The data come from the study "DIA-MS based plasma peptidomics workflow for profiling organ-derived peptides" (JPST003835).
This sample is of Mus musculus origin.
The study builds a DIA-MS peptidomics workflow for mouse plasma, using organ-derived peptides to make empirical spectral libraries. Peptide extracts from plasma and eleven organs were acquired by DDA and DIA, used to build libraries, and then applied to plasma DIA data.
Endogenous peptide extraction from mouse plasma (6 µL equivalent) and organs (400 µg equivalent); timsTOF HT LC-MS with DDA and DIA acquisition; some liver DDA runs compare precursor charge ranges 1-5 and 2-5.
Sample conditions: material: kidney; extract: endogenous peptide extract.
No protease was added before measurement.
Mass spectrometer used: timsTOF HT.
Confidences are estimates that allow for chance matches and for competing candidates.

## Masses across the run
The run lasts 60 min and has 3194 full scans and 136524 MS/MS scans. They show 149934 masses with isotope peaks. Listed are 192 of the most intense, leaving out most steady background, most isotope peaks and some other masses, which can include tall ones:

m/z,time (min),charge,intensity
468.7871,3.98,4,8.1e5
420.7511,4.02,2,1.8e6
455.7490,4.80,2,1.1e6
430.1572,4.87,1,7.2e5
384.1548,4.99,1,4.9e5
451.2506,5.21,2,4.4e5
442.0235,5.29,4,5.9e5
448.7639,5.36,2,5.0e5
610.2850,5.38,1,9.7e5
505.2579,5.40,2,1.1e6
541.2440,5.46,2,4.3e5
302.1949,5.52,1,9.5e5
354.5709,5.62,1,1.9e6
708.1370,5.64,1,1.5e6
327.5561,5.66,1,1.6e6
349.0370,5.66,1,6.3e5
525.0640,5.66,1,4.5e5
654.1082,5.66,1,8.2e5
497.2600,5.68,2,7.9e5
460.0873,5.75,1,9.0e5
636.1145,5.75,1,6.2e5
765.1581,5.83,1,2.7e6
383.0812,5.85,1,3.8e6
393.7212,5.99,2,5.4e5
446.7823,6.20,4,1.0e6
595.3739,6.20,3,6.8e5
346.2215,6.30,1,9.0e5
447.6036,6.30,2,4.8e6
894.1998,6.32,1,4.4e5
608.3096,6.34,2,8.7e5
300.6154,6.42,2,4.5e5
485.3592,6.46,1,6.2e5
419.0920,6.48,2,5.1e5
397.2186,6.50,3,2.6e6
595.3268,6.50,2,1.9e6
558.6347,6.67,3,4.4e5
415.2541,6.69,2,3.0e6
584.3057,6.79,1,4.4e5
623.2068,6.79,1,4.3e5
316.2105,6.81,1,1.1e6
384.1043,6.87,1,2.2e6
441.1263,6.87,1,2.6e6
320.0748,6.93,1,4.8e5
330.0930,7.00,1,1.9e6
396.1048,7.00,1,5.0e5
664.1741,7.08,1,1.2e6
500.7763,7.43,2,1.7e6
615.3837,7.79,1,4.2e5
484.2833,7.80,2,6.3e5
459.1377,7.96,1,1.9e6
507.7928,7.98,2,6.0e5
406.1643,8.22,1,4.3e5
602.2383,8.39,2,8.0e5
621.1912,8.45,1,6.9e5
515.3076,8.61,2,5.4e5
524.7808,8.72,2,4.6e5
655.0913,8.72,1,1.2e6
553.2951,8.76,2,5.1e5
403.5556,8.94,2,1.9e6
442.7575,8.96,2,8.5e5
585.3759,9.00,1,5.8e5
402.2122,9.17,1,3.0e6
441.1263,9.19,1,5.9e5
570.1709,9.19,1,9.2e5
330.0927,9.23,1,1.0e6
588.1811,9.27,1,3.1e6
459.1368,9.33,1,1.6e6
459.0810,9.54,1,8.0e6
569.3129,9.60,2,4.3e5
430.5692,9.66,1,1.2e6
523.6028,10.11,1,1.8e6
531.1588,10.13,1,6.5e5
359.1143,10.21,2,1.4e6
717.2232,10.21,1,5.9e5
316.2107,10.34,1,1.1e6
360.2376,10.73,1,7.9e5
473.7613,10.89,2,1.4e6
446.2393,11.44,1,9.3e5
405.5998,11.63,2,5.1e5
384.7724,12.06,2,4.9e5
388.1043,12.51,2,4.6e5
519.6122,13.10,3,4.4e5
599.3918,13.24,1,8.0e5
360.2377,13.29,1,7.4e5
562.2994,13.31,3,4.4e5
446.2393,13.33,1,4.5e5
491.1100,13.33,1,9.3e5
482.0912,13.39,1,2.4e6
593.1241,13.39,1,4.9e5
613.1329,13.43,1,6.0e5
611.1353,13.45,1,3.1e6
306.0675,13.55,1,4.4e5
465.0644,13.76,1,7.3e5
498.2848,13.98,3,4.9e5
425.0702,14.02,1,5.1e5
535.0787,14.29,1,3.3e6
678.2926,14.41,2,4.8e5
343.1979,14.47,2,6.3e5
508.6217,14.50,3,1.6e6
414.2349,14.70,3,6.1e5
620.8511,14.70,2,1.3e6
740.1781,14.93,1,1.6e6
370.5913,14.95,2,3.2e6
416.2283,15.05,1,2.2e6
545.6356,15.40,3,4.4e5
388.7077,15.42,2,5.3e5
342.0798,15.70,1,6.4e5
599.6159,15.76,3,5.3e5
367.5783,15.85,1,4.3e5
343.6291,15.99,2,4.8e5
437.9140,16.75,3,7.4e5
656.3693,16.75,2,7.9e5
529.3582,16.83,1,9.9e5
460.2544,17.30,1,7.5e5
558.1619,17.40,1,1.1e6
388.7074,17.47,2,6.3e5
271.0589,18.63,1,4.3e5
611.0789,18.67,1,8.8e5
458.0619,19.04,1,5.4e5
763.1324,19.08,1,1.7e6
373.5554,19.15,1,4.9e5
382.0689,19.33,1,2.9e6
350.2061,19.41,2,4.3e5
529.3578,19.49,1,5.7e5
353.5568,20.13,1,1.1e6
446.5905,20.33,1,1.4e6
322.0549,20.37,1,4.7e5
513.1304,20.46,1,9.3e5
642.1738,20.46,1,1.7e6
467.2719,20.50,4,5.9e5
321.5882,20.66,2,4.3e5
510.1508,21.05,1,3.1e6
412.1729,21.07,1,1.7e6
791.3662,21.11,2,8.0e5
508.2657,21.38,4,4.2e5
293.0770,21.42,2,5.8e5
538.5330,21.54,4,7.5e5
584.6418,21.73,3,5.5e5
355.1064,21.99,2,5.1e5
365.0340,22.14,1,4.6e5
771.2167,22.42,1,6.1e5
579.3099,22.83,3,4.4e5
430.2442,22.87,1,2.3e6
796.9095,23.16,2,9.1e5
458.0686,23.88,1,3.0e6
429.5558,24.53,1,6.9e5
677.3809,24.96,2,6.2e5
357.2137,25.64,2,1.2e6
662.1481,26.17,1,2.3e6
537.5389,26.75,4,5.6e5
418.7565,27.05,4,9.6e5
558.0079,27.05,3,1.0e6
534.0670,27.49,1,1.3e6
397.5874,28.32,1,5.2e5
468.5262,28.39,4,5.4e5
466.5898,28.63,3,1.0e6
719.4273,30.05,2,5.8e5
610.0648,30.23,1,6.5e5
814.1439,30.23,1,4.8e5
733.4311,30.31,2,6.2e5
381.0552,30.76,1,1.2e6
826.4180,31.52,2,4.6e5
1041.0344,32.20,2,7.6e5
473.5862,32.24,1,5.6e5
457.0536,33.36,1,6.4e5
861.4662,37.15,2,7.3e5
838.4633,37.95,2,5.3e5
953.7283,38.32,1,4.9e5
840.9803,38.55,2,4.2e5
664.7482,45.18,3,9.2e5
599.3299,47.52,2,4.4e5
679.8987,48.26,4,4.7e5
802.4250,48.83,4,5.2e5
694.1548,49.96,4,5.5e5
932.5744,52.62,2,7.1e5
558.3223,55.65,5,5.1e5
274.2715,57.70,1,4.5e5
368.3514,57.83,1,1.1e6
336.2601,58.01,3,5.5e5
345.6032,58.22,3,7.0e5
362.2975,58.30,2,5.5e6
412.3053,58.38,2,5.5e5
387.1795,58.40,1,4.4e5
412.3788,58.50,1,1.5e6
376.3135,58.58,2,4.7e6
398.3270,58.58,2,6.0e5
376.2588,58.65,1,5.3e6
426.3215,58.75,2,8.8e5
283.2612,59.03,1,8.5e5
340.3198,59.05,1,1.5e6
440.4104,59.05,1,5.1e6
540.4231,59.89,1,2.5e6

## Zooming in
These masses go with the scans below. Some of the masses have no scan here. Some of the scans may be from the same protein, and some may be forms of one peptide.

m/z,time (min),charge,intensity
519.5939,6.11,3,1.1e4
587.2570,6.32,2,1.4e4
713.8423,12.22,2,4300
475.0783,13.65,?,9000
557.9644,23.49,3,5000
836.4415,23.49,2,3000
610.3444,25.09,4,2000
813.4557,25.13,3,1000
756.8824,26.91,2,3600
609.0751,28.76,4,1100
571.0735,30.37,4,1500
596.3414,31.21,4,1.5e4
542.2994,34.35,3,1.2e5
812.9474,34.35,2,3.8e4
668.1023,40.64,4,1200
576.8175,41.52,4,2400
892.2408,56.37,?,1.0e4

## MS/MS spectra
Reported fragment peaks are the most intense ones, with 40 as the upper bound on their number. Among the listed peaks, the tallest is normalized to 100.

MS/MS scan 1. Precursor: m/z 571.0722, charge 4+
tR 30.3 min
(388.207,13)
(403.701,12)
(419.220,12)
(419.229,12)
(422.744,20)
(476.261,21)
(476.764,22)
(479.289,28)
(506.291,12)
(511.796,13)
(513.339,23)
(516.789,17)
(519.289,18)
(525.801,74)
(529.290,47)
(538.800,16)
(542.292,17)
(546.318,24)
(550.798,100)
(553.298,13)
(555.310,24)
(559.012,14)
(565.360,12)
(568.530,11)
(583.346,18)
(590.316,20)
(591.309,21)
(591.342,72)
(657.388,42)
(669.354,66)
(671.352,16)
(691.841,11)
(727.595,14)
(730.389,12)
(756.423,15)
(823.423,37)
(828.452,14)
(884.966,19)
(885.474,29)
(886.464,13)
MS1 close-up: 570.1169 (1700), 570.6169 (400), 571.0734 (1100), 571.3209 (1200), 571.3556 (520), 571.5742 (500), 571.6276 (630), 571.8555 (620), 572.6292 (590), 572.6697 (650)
Annotated peaks: 388.21 = a3; 513.34 = y5; 529.29 = b4; 542.29 = y15+++; 550.80 = b9++; 555.31 = internal PRGLM; 590.32 = b15+++; 591.34 = y11++; 657.39 = b5; 884.97 = b15++; 885.47 = b15++ isotope
Best match: MRQLKNTLDPRGLMNPGKVL (60%); alternatively anything else (40%)
From: Probable D-lactate dehydrogenase, mitochondrial (Ldhd, Q7TNG8), if the peptide is right

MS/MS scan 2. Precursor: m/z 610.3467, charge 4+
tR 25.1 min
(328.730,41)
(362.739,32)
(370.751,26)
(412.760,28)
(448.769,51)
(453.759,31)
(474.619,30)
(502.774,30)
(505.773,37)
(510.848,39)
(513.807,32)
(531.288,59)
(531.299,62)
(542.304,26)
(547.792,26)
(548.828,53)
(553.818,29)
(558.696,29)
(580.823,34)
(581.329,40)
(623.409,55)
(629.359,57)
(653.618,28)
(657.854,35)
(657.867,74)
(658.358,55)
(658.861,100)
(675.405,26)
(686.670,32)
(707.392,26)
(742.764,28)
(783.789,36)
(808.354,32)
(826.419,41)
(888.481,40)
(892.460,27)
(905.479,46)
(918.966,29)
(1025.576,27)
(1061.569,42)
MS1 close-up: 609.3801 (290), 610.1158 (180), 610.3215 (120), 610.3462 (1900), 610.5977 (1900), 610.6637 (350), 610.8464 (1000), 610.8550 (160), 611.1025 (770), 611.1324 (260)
Annotated peaks: 448.77 = b7++; 502.77 = y8++; 531.29 = y9++; 553.82 = b9-H2O++; 580.82 = y10++; 581.33 = y10++ isotope; 629.36 = y11++; 657.87 = y12++; 658.36 = y5-NH3; 675.41 = y5; 707.39 = y13++; 905.48 = y7; 1025.58 = b8; 1061.57 = y9
Best match: KRQLLQEEVGPVGVETMRQLK (90%)
From: Probable D-lactate dehydrogenase, mitochondrial (Ldhd, Q7TNG8)

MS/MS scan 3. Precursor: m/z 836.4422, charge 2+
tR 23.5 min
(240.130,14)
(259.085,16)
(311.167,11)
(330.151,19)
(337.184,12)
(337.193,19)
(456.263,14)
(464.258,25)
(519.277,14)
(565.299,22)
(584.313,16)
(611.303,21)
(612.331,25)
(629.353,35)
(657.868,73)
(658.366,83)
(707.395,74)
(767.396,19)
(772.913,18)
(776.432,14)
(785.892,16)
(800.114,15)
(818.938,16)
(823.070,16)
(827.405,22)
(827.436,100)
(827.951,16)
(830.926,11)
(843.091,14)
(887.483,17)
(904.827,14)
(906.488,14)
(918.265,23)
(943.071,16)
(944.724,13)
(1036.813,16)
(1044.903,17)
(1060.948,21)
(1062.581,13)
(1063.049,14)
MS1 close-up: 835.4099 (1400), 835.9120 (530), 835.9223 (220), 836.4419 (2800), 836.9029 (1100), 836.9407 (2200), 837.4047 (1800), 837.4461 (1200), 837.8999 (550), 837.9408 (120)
Against scan 2, the neutral mass is about 766.49 Da lighter. Recurring here: scan 2's y11++, y12++ and y13++.
Annotated peaks: 611.30 = b6; 629.35 = y11++; 657.87 = y12++; 658.37 = y5-NH3; 707.40 = y13++; 767.40 = b8; 776.43 = y6; 827.44 = prec-H2O++; 887.48 = y7-H2O
Best match: EEVGPVGVETMRQLK (90%)
From: Probable D-lactate dehydrogenase, mitochondrial (Ldhd, Q7TNG8)

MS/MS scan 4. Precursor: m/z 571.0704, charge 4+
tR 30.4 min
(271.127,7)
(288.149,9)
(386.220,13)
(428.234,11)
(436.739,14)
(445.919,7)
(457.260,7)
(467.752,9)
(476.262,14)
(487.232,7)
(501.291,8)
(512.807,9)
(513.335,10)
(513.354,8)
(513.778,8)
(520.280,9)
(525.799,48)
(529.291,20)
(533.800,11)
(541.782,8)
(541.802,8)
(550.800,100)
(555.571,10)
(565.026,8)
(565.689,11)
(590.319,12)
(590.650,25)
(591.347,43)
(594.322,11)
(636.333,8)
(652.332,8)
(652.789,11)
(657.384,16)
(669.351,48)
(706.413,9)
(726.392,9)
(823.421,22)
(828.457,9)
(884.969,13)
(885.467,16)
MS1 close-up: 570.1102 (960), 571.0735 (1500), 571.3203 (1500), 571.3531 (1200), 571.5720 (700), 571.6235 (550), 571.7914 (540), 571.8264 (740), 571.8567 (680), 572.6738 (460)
Annotated peaks: 271.13 = b2-NH3; 288.15 = b2; 386.22 = b6++; 428.23 = b7-NH3++; 436.74 = b7++; 513.34 = y5; 529.29 = b4; 541.80 = b9-H2O++; 550.80 = b9++; 590.32 = b15+++; 591.35 = y11++; 657.38 = b5; 669.35 = internal PRGLMN; 884.97 = b15++; 885.47 = b15++ isotope
Best match: MRQLKNTLDPRGLMNPGKVL (90%)
From: Probable D-lactate dehydrogenase, mitochondrial (Ldhd, Q7TNG8)

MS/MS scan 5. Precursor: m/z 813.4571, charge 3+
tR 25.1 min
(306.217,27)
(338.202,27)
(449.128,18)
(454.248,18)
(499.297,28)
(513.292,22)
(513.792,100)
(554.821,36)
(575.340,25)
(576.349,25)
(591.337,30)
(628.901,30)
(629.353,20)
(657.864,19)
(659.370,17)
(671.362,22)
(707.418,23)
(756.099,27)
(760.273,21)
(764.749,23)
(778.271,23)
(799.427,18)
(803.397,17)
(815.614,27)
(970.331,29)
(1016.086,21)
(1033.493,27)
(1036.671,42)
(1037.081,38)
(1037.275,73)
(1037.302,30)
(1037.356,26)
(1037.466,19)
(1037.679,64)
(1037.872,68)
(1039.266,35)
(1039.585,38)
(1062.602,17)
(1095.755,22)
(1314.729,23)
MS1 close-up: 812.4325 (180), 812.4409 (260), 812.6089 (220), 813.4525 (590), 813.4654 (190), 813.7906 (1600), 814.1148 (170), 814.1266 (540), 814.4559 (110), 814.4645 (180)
Annotated peaks: 338.20 = y5++; 513.29 = b8++; 591.34 = b10++; 629.35 = y11++; 657.86 = y12++; 1314.73 = y12
Best match: KRQLLQEEVGPVGVETMRQLK (60%); alternatively anything else (40%)
From: Probable D-lactate dehydrogenase, mitochondrial (Ldhd, Q7TNG8), if the peptide is right

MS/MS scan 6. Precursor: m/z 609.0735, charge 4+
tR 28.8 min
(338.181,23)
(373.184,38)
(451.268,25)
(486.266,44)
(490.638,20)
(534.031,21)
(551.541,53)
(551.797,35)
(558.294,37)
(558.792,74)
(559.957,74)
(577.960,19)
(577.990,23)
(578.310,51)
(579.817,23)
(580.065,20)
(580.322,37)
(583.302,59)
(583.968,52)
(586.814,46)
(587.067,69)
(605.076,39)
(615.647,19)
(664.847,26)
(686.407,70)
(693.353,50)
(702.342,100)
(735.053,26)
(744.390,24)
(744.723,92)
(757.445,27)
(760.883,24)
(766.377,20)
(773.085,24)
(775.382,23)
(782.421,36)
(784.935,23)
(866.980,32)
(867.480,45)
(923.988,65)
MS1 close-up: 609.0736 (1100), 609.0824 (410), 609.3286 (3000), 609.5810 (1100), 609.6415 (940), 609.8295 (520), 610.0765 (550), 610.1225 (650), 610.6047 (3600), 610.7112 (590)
Annotated peaks: 373.18 = b3; 486.27 = b4; 577.99 = y14+++; 583.30 = b14+++; 615.65 = b15+++; 686.41 = y6; 693.35 = b11++; 702.34 = b6; 744.39 = b18+++; 757.45 = y7; 766.38 = b12-NH3++; 784.94 = y13++; 923.99 = y15++
Best match: RTDLTDYLNRHYKAPRMVLA (99%)
From: Cytochrome b-c1 complex subunit 1, mitochondrial (Uqcrc1, Q9CZ13)

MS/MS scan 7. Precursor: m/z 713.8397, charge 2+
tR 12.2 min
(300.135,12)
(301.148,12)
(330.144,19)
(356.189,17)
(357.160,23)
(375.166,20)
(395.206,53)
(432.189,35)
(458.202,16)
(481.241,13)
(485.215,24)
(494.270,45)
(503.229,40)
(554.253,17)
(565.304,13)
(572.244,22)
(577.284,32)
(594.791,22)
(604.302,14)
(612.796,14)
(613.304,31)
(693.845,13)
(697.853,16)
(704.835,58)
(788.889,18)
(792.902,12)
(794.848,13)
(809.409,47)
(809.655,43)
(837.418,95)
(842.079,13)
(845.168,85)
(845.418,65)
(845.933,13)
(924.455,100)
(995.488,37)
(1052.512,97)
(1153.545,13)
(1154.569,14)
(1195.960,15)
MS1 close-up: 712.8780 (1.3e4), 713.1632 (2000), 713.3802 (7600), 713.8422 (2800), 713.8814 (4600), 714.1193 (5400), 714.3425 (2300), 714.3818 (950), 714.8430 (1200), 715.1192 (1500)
Annotated peaks: 301.15 = internal AATG; 357.16 = b4-H2O; 375.17 = b4; 395.21 = y3; 432.19 = b5; 485.22 = b6-H2O; 494.27 = y4; 503.23 = b6; 565.30 = y5; 572.24 = b7-H2O; 577.28 = y12++; 594.79 = b13++; 612.80 = y13++; 704.84 = prec-H2O++; 837.42 = y8; 924.46 = y9; 995.49 = y10; 1052.51 = y11; 1153.55 = y12
Best match: MAATGASGTNAVRYG (99%)
From: Probable D-lactate dehydrogenase, mitochondrial (Ldhd, Q7TNG8)

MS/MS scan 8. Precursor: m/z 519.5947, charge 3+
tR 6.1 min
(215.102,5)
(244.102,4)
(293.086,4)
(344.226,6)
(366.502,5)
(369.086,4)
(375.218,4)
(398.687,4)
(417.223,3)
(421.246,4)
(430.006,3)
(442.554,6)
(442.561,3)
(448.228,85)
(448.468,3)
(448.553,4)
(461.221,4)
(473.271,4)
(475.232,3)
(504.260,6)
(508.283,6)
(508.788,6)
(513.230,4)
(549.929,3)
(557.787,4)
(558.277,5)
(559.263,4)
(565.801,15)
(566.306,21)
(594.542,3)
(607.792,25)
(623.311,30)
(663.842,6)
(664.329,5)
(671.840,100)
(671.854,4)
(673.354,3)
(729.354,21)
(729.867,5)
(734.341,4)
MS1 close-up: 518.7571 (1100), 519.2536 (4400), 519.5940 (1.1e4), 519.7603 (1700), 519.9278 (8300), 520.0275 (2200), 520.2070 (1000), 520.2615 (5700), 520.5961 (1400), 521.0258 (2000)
Annotated peaks: 215.10 = b2; 448.23 = y11+++; 508.28 = y8++; 508.79 = y8++ isotope; 565.80 = y9++; 566.31 = y9++ isotope; 623.31 = y10++; 671.84 = y11++; 729.35 = y12++
Best match: VDPDDAEEQRRVK (90%)
From: Probable D-lactate dehydrogenase, mitochondrial (Ldhd, Q7TNG8)

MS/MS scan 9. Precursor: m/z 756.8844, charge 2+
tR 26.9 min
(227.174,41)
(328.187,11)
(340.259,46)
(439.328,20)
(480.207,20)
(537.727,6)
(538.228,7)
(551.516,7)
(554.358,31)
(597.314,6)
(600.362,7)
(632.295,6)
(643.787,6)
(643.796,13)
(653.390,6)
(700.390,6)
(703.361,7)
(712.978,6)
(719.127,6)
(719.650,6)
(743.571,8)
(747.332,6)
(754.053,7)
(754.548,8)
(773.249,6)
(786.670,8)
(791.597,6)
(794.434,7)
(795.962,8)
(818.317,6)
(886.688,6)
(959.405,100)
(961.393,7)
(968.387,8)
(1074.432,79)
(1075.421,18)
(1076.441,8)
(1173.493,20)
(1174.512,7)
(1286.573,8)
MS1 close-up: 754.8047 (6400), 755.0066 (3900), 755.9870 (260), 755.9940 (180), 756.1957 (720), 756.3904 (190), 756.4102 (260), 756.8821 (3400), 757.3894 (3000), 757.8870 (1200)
Annotated peaks: 227.17 = b2; 328.19 = internal LVD; 340.26 = b3; 439.33 = b4; 480.21 = y8++; 537.73 = y9++; 538.23 = y9++ isotope; 554.36 = b5; 632.30 = y5; 643.80 = y11++; 747.33 = y6; 959.41 = y8; 1074.43 = y9; 1173.49 = y10; 1286.57 = y11
Best match: ILLVDPDDAEEQR (99%)
From: Probable D-lactate dehydrogenase, mitochondrial (Ldhd, Q7TNG8)

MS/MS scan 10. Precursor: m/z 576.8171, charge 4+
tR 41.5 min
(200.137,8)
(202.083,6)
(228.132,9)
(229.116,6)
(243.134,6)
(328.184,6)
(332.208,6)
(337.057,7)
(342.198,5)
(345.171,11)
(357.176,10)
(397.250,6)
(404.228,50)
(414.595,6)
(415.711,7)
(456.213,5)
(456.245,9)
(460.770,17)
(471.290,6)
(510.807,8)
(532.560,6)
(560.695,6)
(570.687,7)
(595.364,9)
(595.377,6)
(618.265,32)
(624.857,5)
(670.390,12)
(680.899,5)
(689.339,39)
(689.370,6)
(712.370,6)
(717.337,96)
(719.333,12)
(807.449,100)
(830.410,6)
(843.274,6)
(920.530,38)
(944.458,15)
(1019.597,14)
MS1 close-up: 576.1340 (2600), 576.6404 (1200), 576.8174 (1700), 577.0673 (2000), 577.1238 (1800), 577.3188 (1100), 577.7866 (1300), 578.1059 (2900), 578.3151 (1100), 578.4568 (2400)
Annotated peaks: 228.13 = internal IN; 229.12 = internal EV; 243.13 = internal LE; 328.18 = internal EVV; 357.18 = internal NLE; 404.23 = y7++; 415.71 = b7++; 456.25 = internal NLEV; 460.77 = y8++; 595.36 = y5; 618.27 = b5; 680.90 = y12++; 689.34 = a6; 717.34 = b6; 807.45 = y7; 830.41 = b7; 920.53 = y8; 944.46 = b8; 1019.60 = y9
Best match: TMRDNVINLEVVLPDGRLLH (90%)
From: Probable D-lactate dehydrogenase, mitochondrial (Ldhd, Q7TNG8)

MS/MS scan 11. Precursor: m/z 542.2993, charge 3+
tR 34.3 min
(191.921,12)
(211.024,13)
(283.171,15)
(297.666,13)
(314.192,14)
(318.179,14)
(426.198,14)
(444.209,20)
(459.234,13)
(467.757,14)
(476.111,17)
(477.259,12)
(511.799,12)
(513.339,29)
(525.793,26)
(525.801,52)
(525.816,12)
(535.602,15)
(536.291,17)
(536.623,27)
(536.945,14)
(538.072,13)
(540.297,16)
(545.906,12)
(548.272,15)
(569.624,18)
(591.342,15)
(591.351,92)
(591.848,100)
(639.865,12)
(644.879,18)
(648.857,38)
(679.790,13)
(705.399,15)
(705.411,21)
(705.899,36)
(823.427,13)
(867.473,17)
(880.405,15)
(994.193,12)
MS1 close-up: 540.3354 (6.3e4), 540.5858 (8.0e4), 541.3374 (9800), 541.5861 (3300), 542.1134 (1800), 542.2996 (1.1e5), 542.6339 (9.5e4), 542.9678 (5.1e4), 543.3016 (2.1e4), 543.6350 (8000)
Annotated peaks: 314.19 = y6++; 426.20 = b4-H2O; 444.21 = b4; 513.34 = y5; 536.29 = prec-H2O+++; 536.62 = prec-NH3+++; 548.27 = b10-NH3++; 591.34 = y11++; 648.86 = y12++; 705.40 = y13++; 867.47 = b8
Best match: NTLDPRGLMNPGKVL (90%)
From: Probable D-lactate dehydrogenase, mitochondrial (Ldhd, Q7TNG8)

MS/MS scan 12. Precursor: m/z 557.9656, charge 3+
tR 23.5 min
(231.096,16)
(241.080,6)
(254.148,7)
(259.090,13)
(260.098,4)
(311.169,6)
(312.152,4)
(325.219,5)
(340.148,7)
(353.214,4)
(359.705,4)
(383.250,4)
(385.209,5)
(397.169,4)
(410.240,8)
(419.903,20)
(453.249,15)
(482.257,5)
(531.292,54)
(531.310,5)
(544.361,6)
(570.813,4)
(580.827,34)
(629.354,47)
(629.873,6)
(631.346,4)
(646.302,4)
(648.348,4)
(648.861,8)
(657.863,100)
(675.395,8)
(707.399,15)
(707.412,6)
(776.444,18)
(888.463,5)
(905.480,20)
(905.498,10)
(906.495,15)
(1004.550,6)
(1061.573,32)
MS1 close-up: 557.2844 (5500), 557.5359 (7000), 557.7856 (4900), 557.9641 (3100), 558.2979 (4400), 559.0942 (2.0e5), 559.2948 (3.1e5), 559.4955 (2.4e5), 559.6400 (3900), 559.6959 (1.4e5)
The same neutral mass as scan 3, at another charge and at about the same time. The peaks in common include that scan's y6, y11++, y12++ and y13++.
Annotated peaks: 231.10 = a2; 241.08 = b2-H2O; 254.15 = internal VGP; 259.09 = b2; 311.17 = internal GPVG; 340.15 = b3-H2O; 385.21 = internal VGVE; 397.17 = b4-H2O; 453.25 = y7++; 531.29 = y9++; 544.36 = y4; 580.83 = y10++; 629.35 = y11++; 648.86 = y12-H2O++; 657.86 = y12++; 675.40 = y5; 707.40 = y13++; 776.44 = y6; 888.46 = y7-NH3; 905.48 = y7; 1004.55 = y8; 1061.57 = y9
Best match: EEVGPVGVETMRQLK (99%)
From: Probable D-lactate dehydrogenase, mitochondrial (Ldhd, Q7TNG8)

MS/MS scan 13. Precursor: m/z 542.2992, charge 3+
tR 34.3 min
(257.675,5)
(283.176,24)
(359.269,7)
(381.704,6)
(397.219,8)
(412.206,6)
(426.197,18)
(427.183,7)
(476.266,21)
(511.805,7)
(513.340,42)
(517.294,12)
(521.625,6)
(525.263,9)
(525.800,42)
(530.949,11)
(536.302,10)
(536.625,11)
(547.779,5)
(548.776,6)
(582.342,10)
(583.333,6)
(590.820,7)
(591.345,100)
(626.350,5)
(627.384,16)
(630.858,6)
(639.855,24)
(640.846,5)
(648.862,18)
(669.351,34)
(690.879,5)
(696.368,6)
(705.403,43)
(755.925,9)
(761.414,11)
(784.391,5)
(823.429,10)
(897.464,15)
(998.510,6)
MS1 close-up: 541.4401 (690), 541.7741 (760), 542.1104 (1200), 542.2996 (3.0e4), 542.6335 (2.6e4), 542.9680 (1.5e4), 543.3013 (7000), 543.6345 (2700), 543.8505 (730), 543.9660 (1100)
The same precursor as scan 11 and at about the same time. Recurring here: that scan's y5, y11++, y12++ and y13++.
Annotated peaks: 283.18 = internal PGK; 359.27 = y3; 397.22 = internal NPGK; 426.20 = b4-H2O; 427.18 = b4-NH3; 513.34 = y5; 536.30 = prec-H2O+++; 536.63 = prec-NH3+++; 547.78 = b10-H2O++; 591.35 = y11++; 627.38 = y6; 639.86 = y12-H2O++; 648.86 = y12++; 669.35 = internal PRGLMN; 705.40 = y13++; 755.93 = y14++; 998.51 = b9
Best match: NTLDPRGLMNPGKVL (99%)
From: Probable D-lactate dehydrogenase, mitochondrial (Ldhd, Q7TNG8)

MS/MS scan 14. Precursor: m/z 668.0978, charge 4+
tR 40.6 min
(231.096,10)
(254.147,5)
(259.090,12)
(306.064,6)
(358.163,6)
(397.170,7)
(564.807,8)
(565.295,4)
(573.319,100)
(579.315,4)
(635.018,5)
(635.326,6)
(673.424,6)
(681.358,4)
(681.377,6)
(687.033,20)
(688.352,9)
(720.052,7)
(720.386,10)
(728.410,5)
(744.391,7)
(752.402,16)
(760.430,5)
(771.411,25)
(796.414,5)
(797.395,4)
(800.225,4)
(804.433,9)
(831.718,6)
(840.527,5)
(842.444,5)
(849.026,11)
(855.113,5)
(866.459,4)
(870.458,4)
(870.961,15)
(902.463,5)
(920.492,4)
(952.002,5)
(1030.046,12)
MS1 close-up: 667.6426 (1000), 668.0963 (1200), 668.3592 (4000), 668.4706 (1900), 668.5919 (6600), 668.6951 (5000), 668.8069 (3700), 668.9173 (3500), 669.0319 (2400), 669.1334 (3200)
Compared with scan 12, this peptide measures about 997.49 Da heavier. The peaks in common include scan 12's b2. Moved by the same mass, divided by the ion's charge: that scan's y7++ to 952.00 (y16++ here), y9++ to 1030.05 (y18++ here).
Annotated peaks: 231.10 = a2; 259.09 = b2; 358.16 = b3; 397.17 = b4-H2O; 573.32 = y5; 687.03 = y18+++; 688.35 = y6; 720.05 = y19+++; 720.39 = y19+++ isotope; 752.40 = y20+++; 771.41 = y21+++; 804.43 = y22+++; 902.46 = y8; 952.00 = y16++; 1030.05 = y18++
Best match: EEVGPVGVETMRQLKNTLDPRGLM (90%)
From: Probable D-lactate dehydrogenase, mitochondrial (Ldhd, Q7TNG8)

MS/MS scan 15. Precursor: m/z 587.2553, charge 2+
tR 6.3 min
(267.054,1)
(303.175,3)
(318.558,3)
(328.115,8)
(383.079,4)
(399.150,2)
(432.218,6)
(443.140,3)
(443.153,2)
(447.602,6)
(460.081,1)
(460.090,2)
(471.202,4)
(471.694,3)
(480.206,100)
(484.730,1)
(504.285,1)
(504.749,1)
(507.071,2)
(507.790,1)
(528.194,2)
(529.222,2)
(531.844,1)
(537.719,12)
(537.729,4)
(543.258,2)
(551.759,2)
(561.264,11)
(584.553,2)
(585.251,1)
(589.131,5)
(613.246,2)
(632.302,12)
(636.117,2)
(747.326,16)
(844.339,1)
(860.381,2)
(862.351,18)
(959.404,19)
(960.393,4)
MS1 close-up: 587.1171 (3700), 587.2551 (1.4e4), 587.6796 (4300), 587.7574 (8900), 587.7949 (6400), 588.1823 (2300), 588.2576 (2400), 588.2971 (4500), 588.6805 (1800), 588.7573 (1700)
Relative to scan 9, the neutral mass is about 339.26 Da lighter. Recurring here: scan 9's y5, y6, y8, y8++ and y9++.
Annotated peaks: 303.18 = y2; 328.12 = internal DPD; 399.15 = internal PDDA; 432.22 = y3; 443.14 = internal DPDD; 471.20 = y8-H2O++; 471.69 = y8-NH3++; 480.21 = y8++; 528.19 = internal PDDAE; 537.72 = y9++; 561.26 = y4; 585.25 = a6; 613.25 = b6; 632.30 = y5; 747.33 = y6; 844.34 = y7-H2O; 862.35 = y7; 959.40 = y8
Best match: VDPDDAEEQR (99%)
From: Probable D-lactate dehydrogenase, mitochondrial (Ldhd, Q7TNG8)

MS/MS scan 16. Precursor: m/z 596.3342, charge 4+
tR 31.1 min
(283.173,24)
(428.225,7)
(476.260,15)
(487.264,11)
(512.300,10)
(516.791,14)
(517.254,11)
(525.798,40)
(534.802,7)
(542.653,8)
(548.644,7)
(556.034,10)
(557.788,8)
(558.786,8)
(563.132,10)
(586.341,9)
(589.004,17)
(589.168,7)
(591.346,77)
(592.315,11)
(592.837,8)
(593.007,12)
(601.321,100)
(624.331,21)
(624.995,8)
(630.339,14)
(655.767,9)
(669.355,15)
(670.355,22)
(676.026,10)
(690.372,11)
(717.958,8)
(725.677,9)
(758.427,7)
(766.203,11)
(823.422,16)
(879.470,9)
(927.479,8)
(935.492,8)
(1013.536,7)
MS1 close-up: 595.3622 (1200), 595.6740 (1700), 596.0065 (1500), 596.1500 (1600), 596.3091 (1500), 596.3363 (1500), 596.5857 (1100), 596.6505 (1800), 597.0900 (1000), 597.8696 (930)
Against scan 4, the neutral mass is about 101.06 Da heavier. Recurring here: scan 4's y11++. Moved by the same mass, divided by the ion's charge: that scan's b4 to 630.34 (b5 here), b5 to 758.43 (b6 here), b7++ to 487.26 (b8++ here), b9++ to 601.32 (b10++ here), b15++ to 935.49 (b16++ here).
Annotated peaks: 428.23 = b7-NH3++; 487.26 = b8++; 517.25 = b4; 534.80 = b9-H2O++; 591.35 = y11++; 592.32 = b10-H2O++; 601.32 = b10++; 630.34 = b5; 758.43 = b6; 935.49 = b16++
Best match: TMRQLKNTLDPRGLMNPGKVL (90%)
From: Probable D-lactate dehydrogenase, mitochondrial (Ldhd, Q7TNG8)

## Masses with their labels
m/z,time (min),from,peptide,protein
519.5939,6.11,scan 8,VDPDDAEEQRRVK,Ldhd
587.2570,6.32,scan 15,VDPDDAEEQR,Ldhd
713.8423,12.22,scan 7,MAATGASGTNAVRYG,Ldhd
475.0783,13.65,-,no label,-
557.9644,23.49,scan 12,EEVGPVGVETMRQLK,Ldhd
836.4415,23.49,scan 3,EEVGPVGVETMRQLK,Ldhd
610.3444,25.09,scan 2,KRQLLQEEVGPVGVETMRQLK,Ldhd
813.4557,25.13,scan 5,KRQLLQEEVGPVGVETMRQLK (uncertain),"Ldhd, if the peptide is right"
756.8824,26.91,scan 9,ILLVDPDDAEEQR,Ldhd
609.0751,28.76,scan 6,RTDLTDYLNRHYKAPRMVLA,Uqcrc1
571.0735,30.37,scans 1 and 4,MRQLKNTLDPRGLMNPGKVL,Ldhd
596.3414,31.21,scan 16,TMRQLKNTLDPRGLMNPGKVL,Ldhd
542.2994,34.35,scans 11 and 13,NTLDPRGLMNPGKVL,Ldhd
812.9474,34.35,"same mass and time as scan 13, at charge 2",NTLDPRGLMNPGKVL,Ldhd
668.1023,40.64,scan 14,EEVGPVGVETMRQLKNTLDPRGLM,Ldhd
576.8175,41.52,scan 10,TMRDNVINLEVVLPDGRLLH,Ldhd
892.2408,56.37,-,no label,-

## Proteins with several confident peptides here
- Scans 2, 3, 4, 7, 8, 9, 10, 11, 12, 13, 14, 15 and 16: 11 peptides of Probable D-lactate dehydrogenase, mitochondrial (Ldhd, Q7TNG8). These scans cover residues 167-201, 407-422 and 449-484 of its 484 residues. Scans 1 and 5 may belong here too.